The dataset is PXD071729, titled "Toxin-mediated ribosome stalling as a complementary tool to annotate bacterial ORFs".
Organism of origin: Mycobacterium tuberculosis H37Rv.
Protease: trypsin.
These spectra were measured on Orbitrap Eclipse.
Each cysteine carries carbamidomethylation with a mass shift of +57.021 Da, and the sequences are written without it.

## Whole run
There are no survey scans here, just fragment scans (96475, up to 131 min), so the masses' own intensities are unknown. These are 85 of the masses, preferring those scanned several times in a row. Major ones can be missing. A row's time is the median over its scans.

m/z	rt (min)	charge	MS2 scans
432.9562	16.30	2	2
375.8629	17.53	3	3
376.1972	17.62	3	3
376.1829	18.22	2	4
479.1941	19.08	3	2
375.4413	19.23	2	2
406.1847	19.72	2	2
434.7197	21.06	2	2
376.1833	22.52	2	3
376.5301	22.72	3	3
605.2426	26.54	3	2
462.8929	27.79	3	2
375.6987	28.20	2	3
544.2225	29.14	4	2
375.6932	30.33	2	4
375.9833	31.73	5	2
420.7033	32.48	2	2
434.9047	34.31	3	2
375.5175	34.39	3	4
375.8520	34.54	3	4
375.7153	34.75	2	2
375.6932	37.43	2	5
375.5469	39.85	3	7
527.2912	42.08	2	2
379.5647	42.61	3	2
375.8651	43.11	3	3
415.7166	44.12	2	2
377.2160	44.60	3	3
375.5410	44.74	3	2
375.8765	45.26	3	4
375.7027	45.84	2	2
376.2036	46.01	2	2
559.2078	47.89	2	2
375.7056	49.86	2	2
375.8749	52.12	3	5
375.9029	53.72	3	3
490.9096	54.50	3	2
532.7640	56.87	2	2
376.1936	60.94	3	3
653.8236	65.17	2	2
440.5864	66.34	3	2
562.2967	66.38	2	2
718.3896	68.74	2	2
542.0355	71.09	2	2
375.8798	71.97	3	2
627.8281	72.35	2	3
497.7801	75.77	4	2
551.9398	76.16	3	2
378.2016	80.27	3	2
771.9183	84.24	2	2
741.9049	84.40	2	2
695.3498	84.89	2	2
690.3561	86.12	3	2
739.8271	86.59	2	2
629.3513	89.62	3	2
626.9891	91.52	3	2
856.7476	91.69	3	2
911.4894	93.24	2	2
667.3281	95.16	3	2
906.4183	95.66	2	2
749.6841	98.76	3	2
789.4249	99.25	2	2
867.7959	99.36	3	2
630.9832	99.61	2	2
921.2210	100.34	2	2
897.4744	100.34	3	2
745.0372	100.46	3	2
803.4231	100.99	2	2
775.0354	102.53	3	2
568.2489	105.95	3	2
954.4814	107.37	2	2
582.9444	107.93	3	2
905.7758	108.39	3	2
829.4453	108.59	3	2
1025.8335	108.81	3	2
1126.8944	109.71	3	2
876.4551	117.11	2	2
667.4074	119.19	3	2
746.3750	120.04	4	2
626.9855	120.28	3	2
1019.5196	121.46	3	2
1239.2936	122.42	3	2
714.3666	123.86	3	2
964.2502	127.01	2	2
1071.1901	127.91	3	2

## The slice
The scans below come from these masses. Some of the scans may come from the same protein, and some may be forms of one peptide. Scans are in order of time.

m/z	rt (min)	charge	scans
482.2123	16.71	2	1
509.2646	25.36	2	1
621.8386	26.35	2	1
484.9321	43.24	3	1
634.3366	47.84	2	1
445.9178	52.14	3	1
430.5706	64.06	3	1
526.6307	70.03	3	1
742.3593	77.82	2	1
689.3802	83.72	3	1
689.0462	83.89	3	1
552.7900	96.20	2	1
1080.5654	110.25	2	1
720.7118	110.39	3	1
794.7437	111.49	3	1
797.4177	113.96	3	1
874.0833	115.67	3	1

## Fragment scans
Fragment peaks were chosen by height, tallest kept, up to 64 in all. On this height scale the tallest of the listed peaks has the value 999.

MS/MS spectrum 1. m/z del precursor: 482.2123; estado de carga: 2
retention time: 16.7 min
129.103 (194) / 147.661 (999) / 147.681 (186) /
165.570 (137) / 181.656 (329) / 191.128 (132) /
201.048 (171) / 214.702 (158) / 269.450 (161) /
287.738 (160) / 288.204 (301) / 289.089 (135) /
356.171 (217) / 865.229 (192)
Ions assigned: -
ID: no peptide assigned

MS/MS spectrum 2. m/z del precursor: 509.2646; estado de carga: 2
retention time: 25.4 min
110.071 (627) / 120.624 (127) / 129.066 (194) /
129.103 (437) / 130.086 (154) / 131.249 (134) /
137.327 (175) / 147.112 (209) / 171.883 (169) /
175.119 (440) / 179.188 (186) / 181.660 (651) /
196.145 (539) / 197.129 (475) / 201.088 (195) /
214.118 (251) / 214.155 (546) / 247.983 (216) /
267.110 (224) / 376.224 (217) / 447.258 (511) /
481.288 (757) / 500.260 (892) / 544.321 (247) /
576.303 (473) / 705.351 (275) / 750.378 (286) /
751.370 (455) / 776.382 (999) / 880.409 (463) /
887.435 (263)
Ions assigned:
147.112 y1 +K
376.224 y4 +GTA
447.258 y5 +A
576.303 y6 +E
705.351 y7 +E
776.382 y8 +A
129.103 y1-H2O
130.086 y1-NH3
214.155 a2
500.260 prec-H2O++
ID: QIAEEAGTAK
Chance of being right: 99%

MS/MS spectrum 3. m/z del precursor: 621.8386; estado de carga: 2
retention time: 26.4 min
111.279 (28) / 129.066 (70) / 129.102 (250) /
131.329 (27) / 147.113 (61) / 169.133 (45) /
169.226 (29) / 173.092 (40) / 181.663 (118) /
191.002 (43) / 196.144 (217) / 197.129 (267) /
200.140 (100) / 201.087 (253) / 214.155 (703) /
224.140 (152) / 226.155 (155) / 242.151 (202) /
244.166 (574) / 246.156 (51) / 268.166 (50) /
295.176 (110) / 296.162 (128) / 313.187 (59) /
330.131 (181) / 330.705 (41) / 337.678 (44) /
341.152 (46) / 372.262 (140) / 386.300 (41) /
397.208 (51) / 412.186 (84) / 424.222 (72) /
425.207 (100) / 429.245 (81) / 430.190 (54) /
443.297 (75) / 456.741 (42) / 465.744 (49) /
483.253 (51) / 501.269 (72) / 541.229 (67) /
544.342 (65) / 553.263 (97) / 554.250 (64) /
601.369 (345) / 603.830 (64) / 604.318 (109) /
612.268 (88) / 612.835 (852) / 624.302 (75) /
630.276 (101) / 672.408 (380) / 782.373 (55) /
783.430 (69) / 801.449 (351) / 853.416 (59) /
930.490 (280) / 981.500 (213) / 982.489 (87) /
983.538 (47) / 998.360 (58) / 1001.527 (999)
Relative to scan 2, this peptide measures about 225.15 Da heavier. Shared peaks include that scan's y1. Shifted by that mass: scan 2's y4 to 601.369 (y6 here), y5 to 672.408 (y7 here), y6 to 801.449 (y8 here), y7 to 930.490 (y9 here), y8 to 1001.527 (y10 here).
Ions assigned:
147.113 y1 +K
244.166 y2 +P
372.262 y3 +K
443.297 y4 +A
544.342 y5 +T
601.369 y6 +G
672.408 y7 +A
801.449 y8 +E
930.490 y9 +E
465.744 y9++
1001.527 y10 +A
501.269 y10++
242.151 b2 +QI
313.187 b3 +A
129.102 y1-H2O
226.155 y2-H2O
783.430 y8-H2O
456.741 y9-H2O++
224.140 b2-H2O
295.176 b3-H2O
296.162 b3-NH3
424.222 b4-H2O
425.207 b4-NH3
553.263 b5-H2O
554.250 b5-NH3
624.302 b6-H2O
782.373 b8-H2O
853.416 b9-H2O
981.500 b10-H2O
982.489 b10-NH3
214.155 a2
612.835 prec-H2O++
129.066 internal AG
173.092 internal TA
200.140 internal AK
201.087 internal AE
330.131 internal AEE
ID: QIAEEAGTAKPK
Chance of being right: 99%

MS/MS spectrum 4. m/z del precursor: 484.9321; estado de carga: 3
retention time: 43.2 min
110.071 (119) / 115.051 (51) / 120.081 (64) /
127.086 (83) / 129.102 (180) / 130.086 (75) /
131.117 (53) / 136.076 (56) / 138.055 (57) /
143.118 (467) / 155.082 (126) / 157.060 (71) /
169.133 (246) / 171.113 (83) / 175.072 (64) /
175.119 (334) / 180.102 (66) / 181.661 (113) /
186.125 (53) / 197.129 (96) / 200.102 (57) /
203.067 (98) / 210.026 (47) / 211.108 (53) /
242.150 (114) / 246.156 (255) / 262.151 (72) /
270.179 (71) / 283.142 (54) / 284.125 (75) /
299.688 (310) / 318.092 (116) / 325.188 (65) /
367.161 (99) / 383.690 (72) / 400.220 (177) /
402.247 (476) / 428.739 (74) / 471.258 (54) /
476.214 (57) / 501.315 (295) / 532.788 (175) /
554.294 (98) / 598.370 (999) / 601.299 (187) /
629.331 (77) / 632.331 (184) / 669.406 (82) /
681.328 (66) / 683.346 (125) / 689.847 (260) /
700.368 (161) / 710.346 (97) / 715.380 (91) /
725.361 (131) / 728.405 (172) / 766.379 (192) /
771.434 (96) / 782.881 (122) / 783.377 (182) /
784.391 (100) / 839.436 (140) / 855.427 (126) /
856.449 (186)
Ions assigned:
175.119 y1 +R
402.247 y4 +GAV
501.315 y5 +V
598.370 y6 +P
299.688 y6++
669.406 y7 +A
186.125 b2 +GK
400.220 b4 +VD
554.294 b6 +PG
683.346 b7 +E
784.391 b8 +T
855.427 b9 +A
766.379 b8-H2O
383.690 b8-H2O++
284.125 internal PGE
325.188 internal APVG
ID: GKVDPGETAPVGAVR
Chance of being right: 99%

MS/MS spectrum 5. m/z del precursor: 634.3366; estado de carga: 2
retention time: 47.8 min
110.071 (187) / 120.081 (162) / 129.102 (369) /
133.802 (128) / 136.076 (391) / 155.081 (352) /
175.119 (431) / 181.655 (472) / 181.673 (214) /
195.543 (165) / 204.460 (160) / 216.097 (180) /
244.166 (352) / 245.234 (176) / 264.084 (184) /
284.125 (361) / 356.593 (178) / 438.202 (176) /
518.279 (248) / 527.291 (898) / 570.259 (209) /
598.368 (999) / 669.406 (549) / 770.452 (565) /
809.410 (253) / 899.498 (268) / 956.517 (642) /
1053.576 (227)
Against scan 4, this peptide measures about 185.12 Da lighter. Shared peaks include scan 4's y1, y6 and y7.
Ions assigned:
175.119 y1 +R
598.368 y6
669.406 y7 +A
770.452 y8 +T
899.498 y9 +E
956.517 y10 +G
1053.576 y11 +P
527.291 y11++
518.279 y11-H2O++
155.081 internal PG
284.125 internal PGE
ID: VDPGETAPVGAVR
Chance of being right: 99%

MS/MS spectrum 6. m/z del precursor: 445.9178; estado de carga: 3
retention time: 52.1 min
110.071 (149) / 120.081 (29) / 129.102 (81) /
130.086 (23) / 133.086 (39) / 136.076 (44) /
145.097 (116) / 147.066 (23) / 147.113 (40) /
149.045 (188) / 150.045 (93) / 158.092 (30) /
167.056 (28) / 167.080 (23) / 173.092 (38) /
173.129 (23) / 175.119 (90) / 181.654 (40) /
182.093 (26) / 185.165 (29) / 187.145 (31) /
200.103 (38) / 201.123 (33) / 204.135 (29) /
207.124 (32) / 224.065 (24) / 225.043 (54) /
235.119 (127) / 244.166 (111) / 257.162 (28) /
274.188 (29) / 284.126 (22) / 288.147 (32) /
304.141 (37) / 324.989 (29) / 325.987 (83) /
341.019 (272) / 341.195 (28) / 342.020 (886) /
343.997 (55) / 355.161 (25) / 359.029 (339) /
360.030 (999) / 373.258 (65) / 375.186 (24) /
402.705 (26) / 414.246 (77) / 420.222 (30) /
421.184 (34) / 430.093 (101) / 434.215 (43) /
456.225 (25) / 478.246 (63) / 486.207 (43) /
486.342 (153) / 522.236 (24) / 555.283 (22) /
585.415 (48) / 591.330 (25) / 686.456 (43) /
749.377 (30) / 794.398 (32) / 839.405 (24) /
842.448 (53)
Ions assigned:
175.119 y1 +R
274.188 y2 +V
373.258 y3 +V
486.342 y4 +L
585.415 y5 +V
686.456 y6 +T
235.119 b2 +HP
421.184 b4 +AD
522.236 b5 +T
158.092 y1-NH3
257.162 y2-NH3
591.330 y11-NH3++
288.147 b3-H2O
207.124 a2
110.071 H immonium
ID: HPADTQTVLVVR
Chance of being right: 99%

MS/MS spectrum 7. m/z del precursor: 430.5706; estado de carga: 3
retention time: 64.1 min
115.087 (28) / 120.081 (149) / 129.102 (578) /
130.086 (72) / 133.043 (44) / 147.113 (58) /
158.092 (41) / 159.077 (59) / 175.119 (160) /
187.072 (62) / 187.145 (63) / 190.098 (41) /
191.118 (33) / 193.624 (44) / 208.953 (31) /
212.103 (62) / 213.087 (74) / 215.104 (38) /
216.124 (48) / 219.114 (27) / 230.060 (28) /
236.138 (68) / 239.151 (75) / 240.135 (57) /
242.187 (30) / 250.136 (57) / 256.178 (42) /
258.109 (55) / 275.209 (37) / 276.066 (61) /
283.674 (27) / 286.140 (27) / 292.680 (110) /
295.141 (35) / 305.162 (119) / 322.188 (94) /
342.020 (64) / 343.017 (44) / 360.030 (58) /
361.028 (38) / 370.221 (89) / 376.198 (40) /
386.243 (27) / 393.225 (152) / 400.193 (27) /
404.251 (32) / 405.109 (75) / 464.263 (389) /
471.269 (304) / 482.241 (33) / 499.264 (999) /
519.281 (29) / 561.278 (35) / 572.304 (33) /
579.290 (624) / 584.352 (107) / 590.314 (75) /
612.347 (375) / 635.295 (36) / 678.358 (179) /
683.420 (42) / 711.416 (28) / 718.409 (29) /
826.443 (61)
Ions assigned:
175.119 y1 +R
322.188 y2 +F
393.225 y3 +A
464.263 y4 +A
579.290 y5 +D
678.358 y6 +V
256.178 b2 +VR
370.221 b3 +N
499.264 b4 +E
250.136 b4++
612.347 b5 +I
711.416 b6 +V
826.443 b7 +D
158.092 y1-NH3
305.162 y2-NH3
376.198 y3-NH3
561.278 y5-H2O
239.151 b2-NH3
120.081 b2-NH3++
482.241 b4-NH3
471.269 a4
584.352 a5
683.420 a6
159.077 internal DA-CO
187.072 internal DA
191.118 internal AF-CO
215.104 internal VD
219.114 internal AF
258.109 internal DAA
286.140 internal VDA
400.193 internal RNE
ID: VRNEIVDAAFR
Chance of being right: 99%

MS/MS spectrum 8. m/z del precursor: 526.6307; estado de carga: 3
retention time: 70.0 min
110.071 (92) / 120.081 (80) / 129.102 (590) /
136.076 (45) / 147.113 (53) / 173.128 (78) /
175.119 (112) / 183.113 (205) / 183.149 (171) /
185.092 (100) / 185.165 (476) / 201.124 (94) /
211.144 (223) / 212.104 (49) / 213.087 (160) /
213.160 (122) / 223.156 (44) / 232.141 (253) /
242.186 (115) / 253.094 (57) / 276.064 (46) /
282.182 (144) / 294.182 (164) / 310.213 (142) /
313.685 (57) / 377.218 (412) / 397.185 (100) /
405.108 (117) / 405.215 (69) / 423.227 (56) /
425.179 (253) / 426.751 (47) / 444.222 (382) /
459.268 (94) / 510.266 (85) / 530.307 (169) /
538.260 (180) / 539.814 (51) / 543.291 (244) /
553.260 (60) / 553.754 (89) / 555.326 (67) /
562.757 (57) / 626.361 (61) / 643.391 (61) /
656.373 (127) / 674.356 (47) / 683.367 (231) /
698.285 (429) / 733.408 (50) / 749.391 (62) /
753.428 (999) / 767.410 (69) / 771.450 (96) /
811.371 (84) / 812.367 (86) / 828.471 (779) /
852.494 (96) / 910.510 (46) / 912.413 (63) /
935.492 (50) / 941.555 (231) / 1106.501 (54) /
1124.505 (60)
Ions assigned:
175.119 y1 +R
459.268 y4 +ANV
530.307 y5 +A
643.391 y6 +L
771.450 y8 +GA
828.471 y9 +G
941.555 y10 +I
539.814 y11++ +H
683.367 y14++ +TAD
213.160 b2 +LV
935.492 b10
626.361 y6-NH3
313.685 y6-NH3++
674.356 y14-H2O++
185.165 a2
425.179 internal TADH
110.071 H immonium
ID: LVTADHIGGALAANVR
Chance of being right: 99%
Probably mixed in: VTVPLVPDGR, charge 2, m/z 526.81; its peaks: b2 201.124, y2 232.141, y4 444.222, y5 543.291, y6 656.373, y7 753.428, y8 852.494

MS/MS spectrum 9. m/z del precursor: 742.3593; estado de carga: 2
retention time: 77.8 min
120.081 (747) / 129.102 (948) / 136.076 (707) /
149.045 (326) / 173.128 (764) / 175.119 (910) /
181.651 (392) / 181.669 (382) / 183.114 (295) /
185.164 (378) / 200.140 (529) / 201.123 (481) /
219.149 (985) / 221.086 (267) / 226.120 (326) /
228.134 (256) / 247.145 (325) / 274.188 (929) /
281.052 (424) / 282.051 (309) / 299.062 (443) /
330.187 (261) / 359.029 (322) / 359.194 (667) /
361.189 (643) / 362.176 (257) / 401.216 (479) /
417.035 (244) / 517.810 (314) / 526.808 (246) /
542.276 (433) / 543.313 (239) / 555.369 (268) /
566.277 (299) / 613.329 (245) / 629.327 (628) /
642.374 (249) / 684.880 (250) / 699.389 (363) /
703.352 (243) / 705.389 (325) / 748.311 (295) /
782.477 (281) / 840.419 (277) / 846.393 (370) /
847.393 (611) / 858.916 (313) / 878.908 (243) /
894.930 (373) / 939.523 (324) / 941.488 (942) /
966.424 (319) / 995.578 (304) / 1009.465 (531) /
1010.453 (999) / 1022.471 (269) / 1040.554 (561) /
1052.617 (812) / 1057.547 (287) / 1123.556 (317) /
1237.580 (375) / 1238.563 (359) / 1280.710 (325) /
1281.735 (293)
Ions assigned:
175.119 y1 +R
274.188 y2 +V
748.311 y6
847.393 y7 +V
1010.453 y8 +Y
1237.580 y10 +NI
247.145 b2 +FV
361.189 b3 +N
219.149 a2
120.081 F immonium
136.076 Y immonium
ID: FVNIYVN[Deamidated]DEDVR
Chance of being right: 80%
Other possibilities: FVN[Deamidated]IYVNDEDVR - 10%

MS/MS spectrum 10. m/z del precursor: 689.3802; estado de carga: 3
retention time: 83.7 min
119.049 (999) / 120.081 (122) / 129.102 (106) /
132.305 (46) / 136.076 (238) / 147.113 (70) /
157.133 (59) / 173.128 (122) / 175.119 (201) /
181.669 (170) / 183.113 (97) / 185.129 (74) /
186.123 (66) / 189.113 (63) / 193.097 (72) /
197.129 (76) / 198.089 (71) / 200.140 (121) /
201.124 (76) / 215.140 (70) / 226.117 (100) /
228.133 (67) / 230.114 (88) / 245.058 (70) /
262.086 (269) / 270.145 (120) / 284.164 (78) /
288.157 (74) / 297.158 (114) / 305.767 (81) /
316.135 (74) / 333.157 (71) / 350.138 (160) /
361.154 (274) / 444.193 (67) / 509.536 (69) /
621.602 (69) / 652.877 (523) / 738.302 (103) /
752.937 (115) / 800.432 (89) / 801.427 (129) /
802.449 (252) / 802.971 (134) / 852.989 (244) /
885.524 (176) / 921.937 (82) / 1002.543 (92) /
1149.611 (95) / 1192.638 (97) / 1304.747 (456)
Ions assigned:
147.113 y1 +K
1304.747 y12
652.877 y12++
752.937 y14++ +SI
852.989 y16++ +TV
262.086 b2 +M[Oxidation]N
361.154 b3 +V
129.102 y1-H2O
198.089 b2-CH4SO
245.058 b2-NH3
297.158 b3-CH4SO
444.193 b4-H2O
333.157 a3
270.145 internal TVS-H2O
288.157 internal TVS
ID: M[Oxidation]NVTVSIPTILRPHTGGQK as its M+1 isotope
Chance of being right: 90%

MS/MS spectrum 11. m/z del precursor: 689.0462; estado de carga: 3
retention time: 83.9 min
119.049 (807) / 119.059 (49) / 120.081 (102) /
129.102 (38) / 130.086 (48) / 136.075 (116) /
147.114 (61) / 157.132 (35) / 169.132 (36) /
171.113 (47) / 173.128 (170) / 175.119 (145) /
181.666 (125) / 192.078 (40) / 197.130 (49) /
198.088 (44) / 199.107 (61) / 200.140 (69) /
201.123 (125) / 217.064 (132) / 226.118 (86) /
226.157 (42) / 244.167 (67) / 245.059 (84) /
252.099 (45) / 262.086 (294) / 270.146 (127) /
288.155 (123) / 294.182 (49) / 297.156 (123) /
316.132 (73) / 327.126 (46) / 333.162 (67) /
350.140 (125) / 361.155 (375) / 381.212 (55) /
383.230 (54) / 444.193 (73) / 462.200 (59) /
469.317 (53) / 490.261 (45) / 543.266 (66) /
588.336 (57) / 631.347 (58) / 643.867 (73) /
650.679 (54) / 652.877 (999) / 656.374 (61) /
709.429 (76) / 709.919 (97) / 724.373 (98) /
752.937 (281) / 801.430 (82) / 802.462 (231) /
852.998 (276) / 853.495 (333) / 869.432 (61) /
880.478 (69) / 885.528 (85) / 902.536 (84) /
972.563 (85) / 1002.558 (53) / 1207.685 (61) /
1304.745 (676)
Ions assigned:
147.114 y1 +K
490.261 y5
724.373 y7 +PH
880.478 y8 +R
1207.685 y11 +TIL
1304.745 y12 +P
652.877 y12++
709.429 y13++ +I
752.937 y14++ +S
802.462 y15++ +V
852.998 y16++ +T
902.536 y17++ +V
262.086 b2 +M[Oxidation]N
361.155 b3 +V
462.200 b4 +T
129.102 y1-H2O
130.086 y1-NH3
643.867 y12-H2O++
198.088 b2-CH4SO
245.059 b2-NH3
297.156 b3-CH4SO
444.193 b4-H2O
543.266 b5-H2O
333.162 a3
171.113 internal PT-CO
173.128 internal VT-CO
199.107 internal PT
201.123 internal VT
270.146 internal TVS-H2O
288.155 internal TVS
853.495 y16++ iso1
ID: M[Oxidation]NVTVSIPTILRPHTGGQK
Chance of being right: 99%

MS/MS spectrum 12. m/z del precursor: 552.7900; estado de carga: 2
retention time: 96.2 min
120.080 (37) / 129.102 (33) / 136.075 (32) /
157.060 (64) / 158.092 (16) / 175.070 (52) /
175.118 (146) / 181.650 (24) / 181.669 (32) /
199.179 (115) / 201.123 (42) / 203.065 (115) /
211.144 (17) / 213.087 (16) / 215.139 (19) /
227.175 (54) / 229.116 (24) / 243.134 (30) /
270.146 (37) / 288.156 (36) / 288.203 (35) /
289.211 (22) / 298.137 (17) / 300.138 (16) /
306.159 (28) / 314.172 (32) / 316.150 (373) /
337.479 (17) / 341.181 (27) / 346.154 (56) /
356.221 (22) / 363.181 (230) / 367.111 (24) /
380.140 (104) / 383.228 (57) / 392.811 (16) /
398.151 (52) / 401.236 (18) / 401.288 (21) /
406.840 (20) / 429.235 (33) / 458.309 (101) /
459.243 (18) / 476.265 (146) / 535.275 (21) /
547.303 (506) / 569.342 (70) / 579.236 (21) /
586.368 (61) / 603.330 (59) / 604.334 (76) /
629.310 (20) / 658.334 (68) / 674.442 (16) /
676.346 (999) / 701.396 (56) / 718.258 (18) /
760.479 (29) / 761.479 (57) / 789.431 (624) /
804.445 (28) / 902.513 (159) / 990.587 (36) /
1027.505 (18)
Ions assigned:
175.118 y1 +R
306.159 y2 +M
363.181 y3 +G
476.265 y4 +I
547.303 y5 +A
676.346 y6 +E
789.431 y7 +L
902.513 y8 +L
203.065 b2 +SD
316.150 b3 +L
429.235 b4 +L
629.310 b6 +EA
158.092 y1-NH3
346.154 y3-NH3
459.243 y4-NH3
658.334 y6-H2O
298.137 b3-H2O
175.070 a2
288.156 a3
401.236 a4
199.179 internal LL-CO
201.123 internal DL-CO
215.139 internal LE-CO
227.175 internal LL
229.116 internal DL
243.134 internal LE
314.172 internal LEA
ID: SDLLEAIGMR
Chance of being right: 99%

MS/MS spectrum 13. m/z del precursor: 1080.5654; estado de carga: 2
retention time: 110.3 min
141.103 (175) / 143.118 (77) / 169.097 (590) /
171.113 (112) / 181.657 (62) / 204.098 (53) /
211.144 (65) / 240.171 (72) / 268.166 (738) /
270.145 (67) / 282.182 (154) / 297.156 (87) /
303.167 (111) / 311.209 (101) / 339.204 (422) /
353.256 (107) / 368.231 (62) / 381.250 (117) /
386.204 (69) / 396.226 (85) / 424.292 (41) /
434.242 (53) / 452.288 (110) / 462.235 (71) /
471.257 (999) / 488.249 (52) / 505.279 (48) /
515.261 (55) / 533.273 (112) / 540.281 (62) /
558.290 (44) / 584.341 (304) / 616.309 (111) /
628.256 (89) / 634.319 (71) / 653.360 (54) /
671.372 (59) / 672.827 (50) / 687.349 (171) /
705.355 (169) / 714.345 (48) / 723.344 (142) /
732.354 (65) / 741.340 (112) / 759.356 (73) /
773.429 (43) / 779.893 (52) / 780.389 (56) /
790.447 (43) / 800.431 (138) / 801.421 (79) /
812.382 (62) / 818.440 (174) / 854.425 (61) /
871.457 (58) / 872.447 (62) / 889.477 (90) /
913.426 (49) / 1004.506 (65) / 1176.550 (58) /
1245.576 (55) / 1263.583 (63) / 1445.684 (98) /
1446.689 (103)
Ions assigned:
204.098 y3 +AGG
303.167 y4 +V
471.257 y6 +PA
584.341 y7 +L
462.235 b5
533.273 b6 +A
634.319 b7 +T
705.355 b8 +A
818.440 b9 +I
889.477 b10 +A
1004.506 b11 +D
1176.550 b13 +GD
1263.583 b14 +S
515.261 b6-H2O
616.309 b7-H2O
687.349 b8-H2O
800.431 b9-H2O
1245.576 b14-H2O
1445.684 b16-H2O
434.242 a5
505.279 a6
790.447 a9
268.166 internal PAV
282.182 internal LPA
339.204 internal PAVA
381.250 internal LPAV
396.226 internal PAVAG
1446.689 b16-H2O iso1
ID: FSGGLATAIADGDSVTILPAVAGG
Chance of being right: 99%

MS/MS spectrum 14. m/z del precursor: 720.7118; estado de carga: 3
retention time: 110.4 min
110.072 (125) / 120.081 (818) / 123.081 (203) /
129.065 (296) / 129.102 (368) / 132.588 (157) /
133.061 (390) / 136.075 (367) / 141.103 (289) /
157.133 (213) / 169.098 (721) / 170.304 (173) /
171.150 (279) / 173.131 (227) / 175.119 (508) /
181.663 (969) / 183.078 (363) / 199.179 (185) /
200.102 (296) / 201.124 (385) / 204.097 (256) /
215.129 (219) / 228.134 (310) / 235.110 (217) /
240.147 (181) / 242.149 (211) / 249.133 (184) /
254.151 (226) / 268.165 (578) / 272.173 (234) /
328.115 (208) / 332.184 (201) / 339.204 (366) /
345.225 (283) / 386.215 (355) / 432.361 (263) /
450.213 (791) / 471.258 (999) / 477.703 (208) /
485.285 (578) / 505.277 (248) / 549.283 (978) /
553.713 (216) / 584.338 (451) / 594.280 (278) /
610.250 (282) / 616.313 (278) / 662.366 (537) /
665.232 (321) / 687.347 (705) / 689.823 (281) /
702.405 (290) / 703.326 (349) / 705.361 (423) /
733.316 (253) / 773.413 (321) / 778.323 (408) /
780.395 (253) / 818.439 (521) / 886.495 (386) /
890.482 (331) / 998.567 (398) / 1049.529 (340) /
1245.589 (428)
Same neutral mass as scan 13, in a different charge state and at about the same time. Shared peaks include scan 13's b8, b9, y3, y6 and y7.
Ions assigned:
133.061 y2 +GG
204.097 y3 +A
471.258 y6 +PAV
584.338 y7 +L
235.110 b2 +FS
705.361 b8
818.439 b9 +I
616.313 b7-H2O
687.347 b8-H2O
1245.589 b14-H2O
228.134 internal GGL
242.149 internal GLA
268.165 internal PAV
339.204 internal PAVA
120.081 F immonium
ID: FSGGLATAIADGDSVTILPAVAGG
Chance of being right: 90%

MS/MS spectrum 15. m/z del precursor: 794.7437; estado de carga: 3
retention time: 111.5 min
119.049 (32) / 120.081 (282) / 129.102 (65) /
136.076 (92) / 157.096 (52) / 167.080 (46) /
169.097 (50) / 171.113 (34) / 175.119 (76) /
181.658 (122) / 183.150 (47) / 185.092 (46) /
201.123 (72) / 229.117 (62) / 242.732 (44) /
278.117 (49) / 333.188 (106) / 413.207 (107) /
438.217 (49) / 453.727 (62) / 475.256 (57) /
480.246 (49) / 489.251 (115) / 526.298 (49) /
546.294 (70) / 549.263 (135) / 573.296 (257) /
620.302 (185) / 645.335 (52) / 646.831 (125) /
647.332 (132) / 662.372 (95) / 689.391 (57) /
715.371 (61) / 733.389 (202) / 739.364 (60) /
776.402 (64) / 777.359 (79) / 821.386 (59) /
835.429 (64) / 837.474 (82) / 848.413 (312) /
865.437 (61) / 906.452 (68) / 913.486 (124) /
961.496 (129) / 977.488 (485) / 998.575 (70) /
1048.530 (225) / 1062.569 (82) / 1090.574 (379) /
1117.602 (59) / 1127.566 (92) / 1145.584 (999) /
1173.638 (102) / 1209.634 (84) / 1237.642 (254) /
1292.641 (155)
Ions assigned:
175.119 y1 +R
333.188 y3 +SA
549.263 y5 +TD
620.302 y6 +A
733.389 y7 +L
848.413 y8 +D
961.496 y9 +L
1048.530 y10 +S
1145.584 y11 +P
573.296 y11++
1292.641 y12 +F
646.831 y12++
645.335 b5
906.452 b7 +W[Trp->Kynurenin]A
453.727 b7++
977.488 b8 +A
489.251 b8++
1090.574 b9 +I
1237.642 b10 +F
715.371 y7-H2O
1127.566 y11-H2O
913.486 b8-CH4SO
480.246 b8-H2O++
1173.638 b10-CH4SO
157.096 internal PS-CO
167.080 internal PS-H2O
185.092 internal PS
201.123 internal SL
229.117 internal LD
413.207 internal PSLD
120.081 F immonium
647.332 y12++ iso1
ID: LRDM[Oxidation]LW[Trp->Kynurenin]AAIFPSLDLATDSAR
Chance of being right: 90%

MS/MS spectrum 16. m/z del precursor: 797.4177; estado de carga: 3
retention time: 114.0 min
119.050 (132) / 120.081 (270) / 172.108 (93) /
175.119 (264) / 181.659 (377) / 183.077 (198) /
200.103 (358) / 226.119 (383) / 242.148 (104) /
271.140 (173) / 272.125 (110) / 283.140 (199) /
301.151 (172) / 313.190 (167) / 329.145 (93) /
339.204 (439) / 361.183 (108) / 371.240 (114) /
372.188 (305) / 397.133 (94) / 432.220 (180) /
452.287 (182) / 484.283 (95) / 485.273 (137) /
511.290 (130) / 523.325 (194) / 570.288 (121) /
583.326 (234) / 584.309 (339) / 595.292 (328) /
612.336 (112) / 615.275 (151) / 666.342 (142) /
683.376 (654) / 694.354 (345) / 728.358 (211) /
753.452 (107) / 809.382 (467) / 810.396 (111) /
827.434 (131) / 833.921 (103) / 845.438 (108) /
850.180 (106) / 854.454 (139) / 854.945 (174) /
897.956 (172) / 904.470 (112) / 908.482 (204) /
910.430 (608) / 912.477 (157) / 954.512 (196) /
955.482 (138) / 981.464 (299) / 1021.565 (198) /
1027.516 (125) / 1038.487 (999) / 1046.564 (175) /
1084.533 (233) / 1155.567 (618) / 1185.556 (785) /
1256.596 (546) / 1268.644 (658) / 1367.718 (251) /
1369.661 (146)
Ions assigned:
175.119 y1 +R
361.183 y3 +AD
432.220 y4 +A
595.292 y5 +Y
694.354 y6 +V
809.382 y7 +D
910.430 y8 +T
981.464 y9 +A
1038.487 y10 +G
1185.556 y11 +F
1256.596 y12 +A
1369.661 y13 +L
200.103 b2 +AQ
271.140 b3 +A
584.309 b6 +EAL
683.376 b7 +V
908.482 b9 +PQ
1021.565 b10 +L
845.438 y16-H2O++
183.077 b2-NH3
666.342 b7-NH3
172.108 a2
226.119 internal PQ
242.148 internal QL
272.125 internal AEA
329.145 internal QAE
339.204 internal PQL
452.287 internal PQLL
523.325 internal PQLLA
120.081 F immonium
ID: AQAEALVPQLLAFGATDVYAADR
Chance of being right: 99%
Probably mixed in: ATQALLQADLVLAEQVISDHEK, charge 3, m/z 798.10; its peaks: b3 301.151, b4 372.188, b5 485.273, y5 615.275, y6 728.358, b9 912.477, y8 955.482, y9 1084.533, y10 1155.567, y11 1268.644, y12 1367.718

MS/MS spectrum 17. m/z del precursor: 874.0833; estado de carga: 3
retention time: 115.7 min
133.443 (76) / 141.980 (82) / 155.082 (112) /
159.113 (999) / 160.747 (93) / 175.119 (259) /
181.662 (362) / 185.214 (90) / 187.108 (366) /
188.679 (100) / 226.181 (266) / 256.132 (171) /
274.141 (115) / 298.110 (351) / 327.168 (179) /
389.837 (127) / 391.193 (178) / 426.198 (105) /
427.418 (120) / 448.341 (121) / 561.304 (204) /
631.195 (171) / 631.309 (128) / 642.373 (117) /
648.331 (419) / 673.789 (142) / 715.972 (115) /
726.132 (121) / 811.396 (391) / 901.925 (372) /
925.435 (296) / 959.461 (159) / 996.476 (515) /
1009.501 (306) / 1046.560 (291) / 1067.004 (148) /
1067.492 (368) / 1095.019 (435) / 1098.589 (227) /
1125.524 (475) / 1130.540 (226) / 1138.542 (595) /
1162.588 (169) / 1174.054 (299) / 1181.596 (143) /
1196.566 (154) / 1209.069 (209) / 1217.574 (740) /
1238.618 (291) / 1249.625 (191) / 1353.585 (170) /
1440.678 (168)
Ions assigned:
175.119 y1 +R
391.193 y3 +SE
561.304 y5 +GI
648.331 y6 +S
811.396 y7 +Y
925.435 y8 +N
996.476 y9 +A
1125.524 y10 +E
1238.618 y11 +L
1440.678 y13 +SD
1095.019 y21++
1138.542 y22++ +S
1174.054 y23++ +A
1217.574 y24++ +S
187.108 b2 +SV
274.141 b3 +S
1067.492 b12
631.309 y6-NH3
1209.069 y24-NH3++
256.132 b3-H2O
327.168 b4-H2O
1162.588 b13-H2O
1249.625 b14-H2O
159.113 a2
ID: SVSASGDTLGAVISDLEANYSGISER + a sodium ion in place of a proton (+21.982 Da) (site open)
Chance of being right: 90%

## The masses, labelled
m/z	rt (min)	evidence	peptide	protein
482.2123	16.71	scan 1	unknown	-
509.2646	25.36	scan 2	QIAEEAGTAK	Probable transcriptional regulatory protein (Probably AsnC-family) (I6XG13)
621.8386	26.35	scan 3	QIAEEAGTAKPK	Probable transcriptional regulatory protein (Probably AsnC-family) (I6XG13)
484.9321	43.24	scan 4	GKVDPGETAPVGAVR	mutT1
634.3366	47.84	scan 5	VDPGETAPVGAVR	mutT1
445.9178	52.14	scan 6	HPADTQTVLVVR	mutT1
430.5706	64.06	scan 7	VRNEIVDAAFR	Probable transcriptional regulatory protein (Probably AsnC-family) (I6XG13)
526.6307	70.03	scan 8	LVTADHIGGALAANVR	mutT1
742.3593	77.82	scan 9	FVNIYVN[Deamidated]DEDVR (site uncertain)	cysO
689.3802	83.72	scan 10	M[Oxidation]NVTVSIPTILRPHTGGQK as its M+1 isotope	cysO
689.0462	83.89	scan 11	M[Oxidation]NVTVSIPTILRPHTGGQK	cysO
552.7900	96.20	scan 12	SDLLEAIGMR	Probable transcriptional regulatory protein (Probably AsnC-family) (I6XG13)
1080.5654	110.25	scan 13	FSGGLATAIADGDSVTILPAVAGG	cysO
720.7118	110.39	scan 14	FSGGLATAIADGDSVTILPAVAGG	cysO
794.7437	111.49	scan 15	LRDM[Oxidation]LW[Trp->Kynurenin]AAIFPSLDLATDSAR	Probable transcriptional regulatory protein (Probably AsnC-family) (I6XG13)
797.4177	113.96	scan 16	AQAEALVPQLLAFGATDVYAADR	mutT1
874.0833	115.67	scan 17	SVSASGDTLGAVISDLEANYSGISER, carrying a sodium ion in place of a proton (+21.982 Da) at an undetermined site	cysO

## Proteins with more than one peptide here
- Scans 2, 3, 7, 12 and 15: 5 peptides of Probable transcriptional regulatory protein (Probably AsnC-family) (Rv3050c, I6XG13). These scans cover residues 31-41, 54-65 and 74-104 of its 246 residues.
- Scans 4, 5, 6, 8 and 16: 5 peptides of 8-oxo-(d)GTP phosphatase (mutT1, P9WIY3). These scans cover residues 54-68, 149-160, 185-207 and 301-316 of its 317 residues.
- Scans 9, 10, 11, 13, 14 and 17: 4 peptides of Sulfur carrier protein CysO (cysO, P9WP33). These scans cover residues 1-45 and 58-93 of its 93 residues.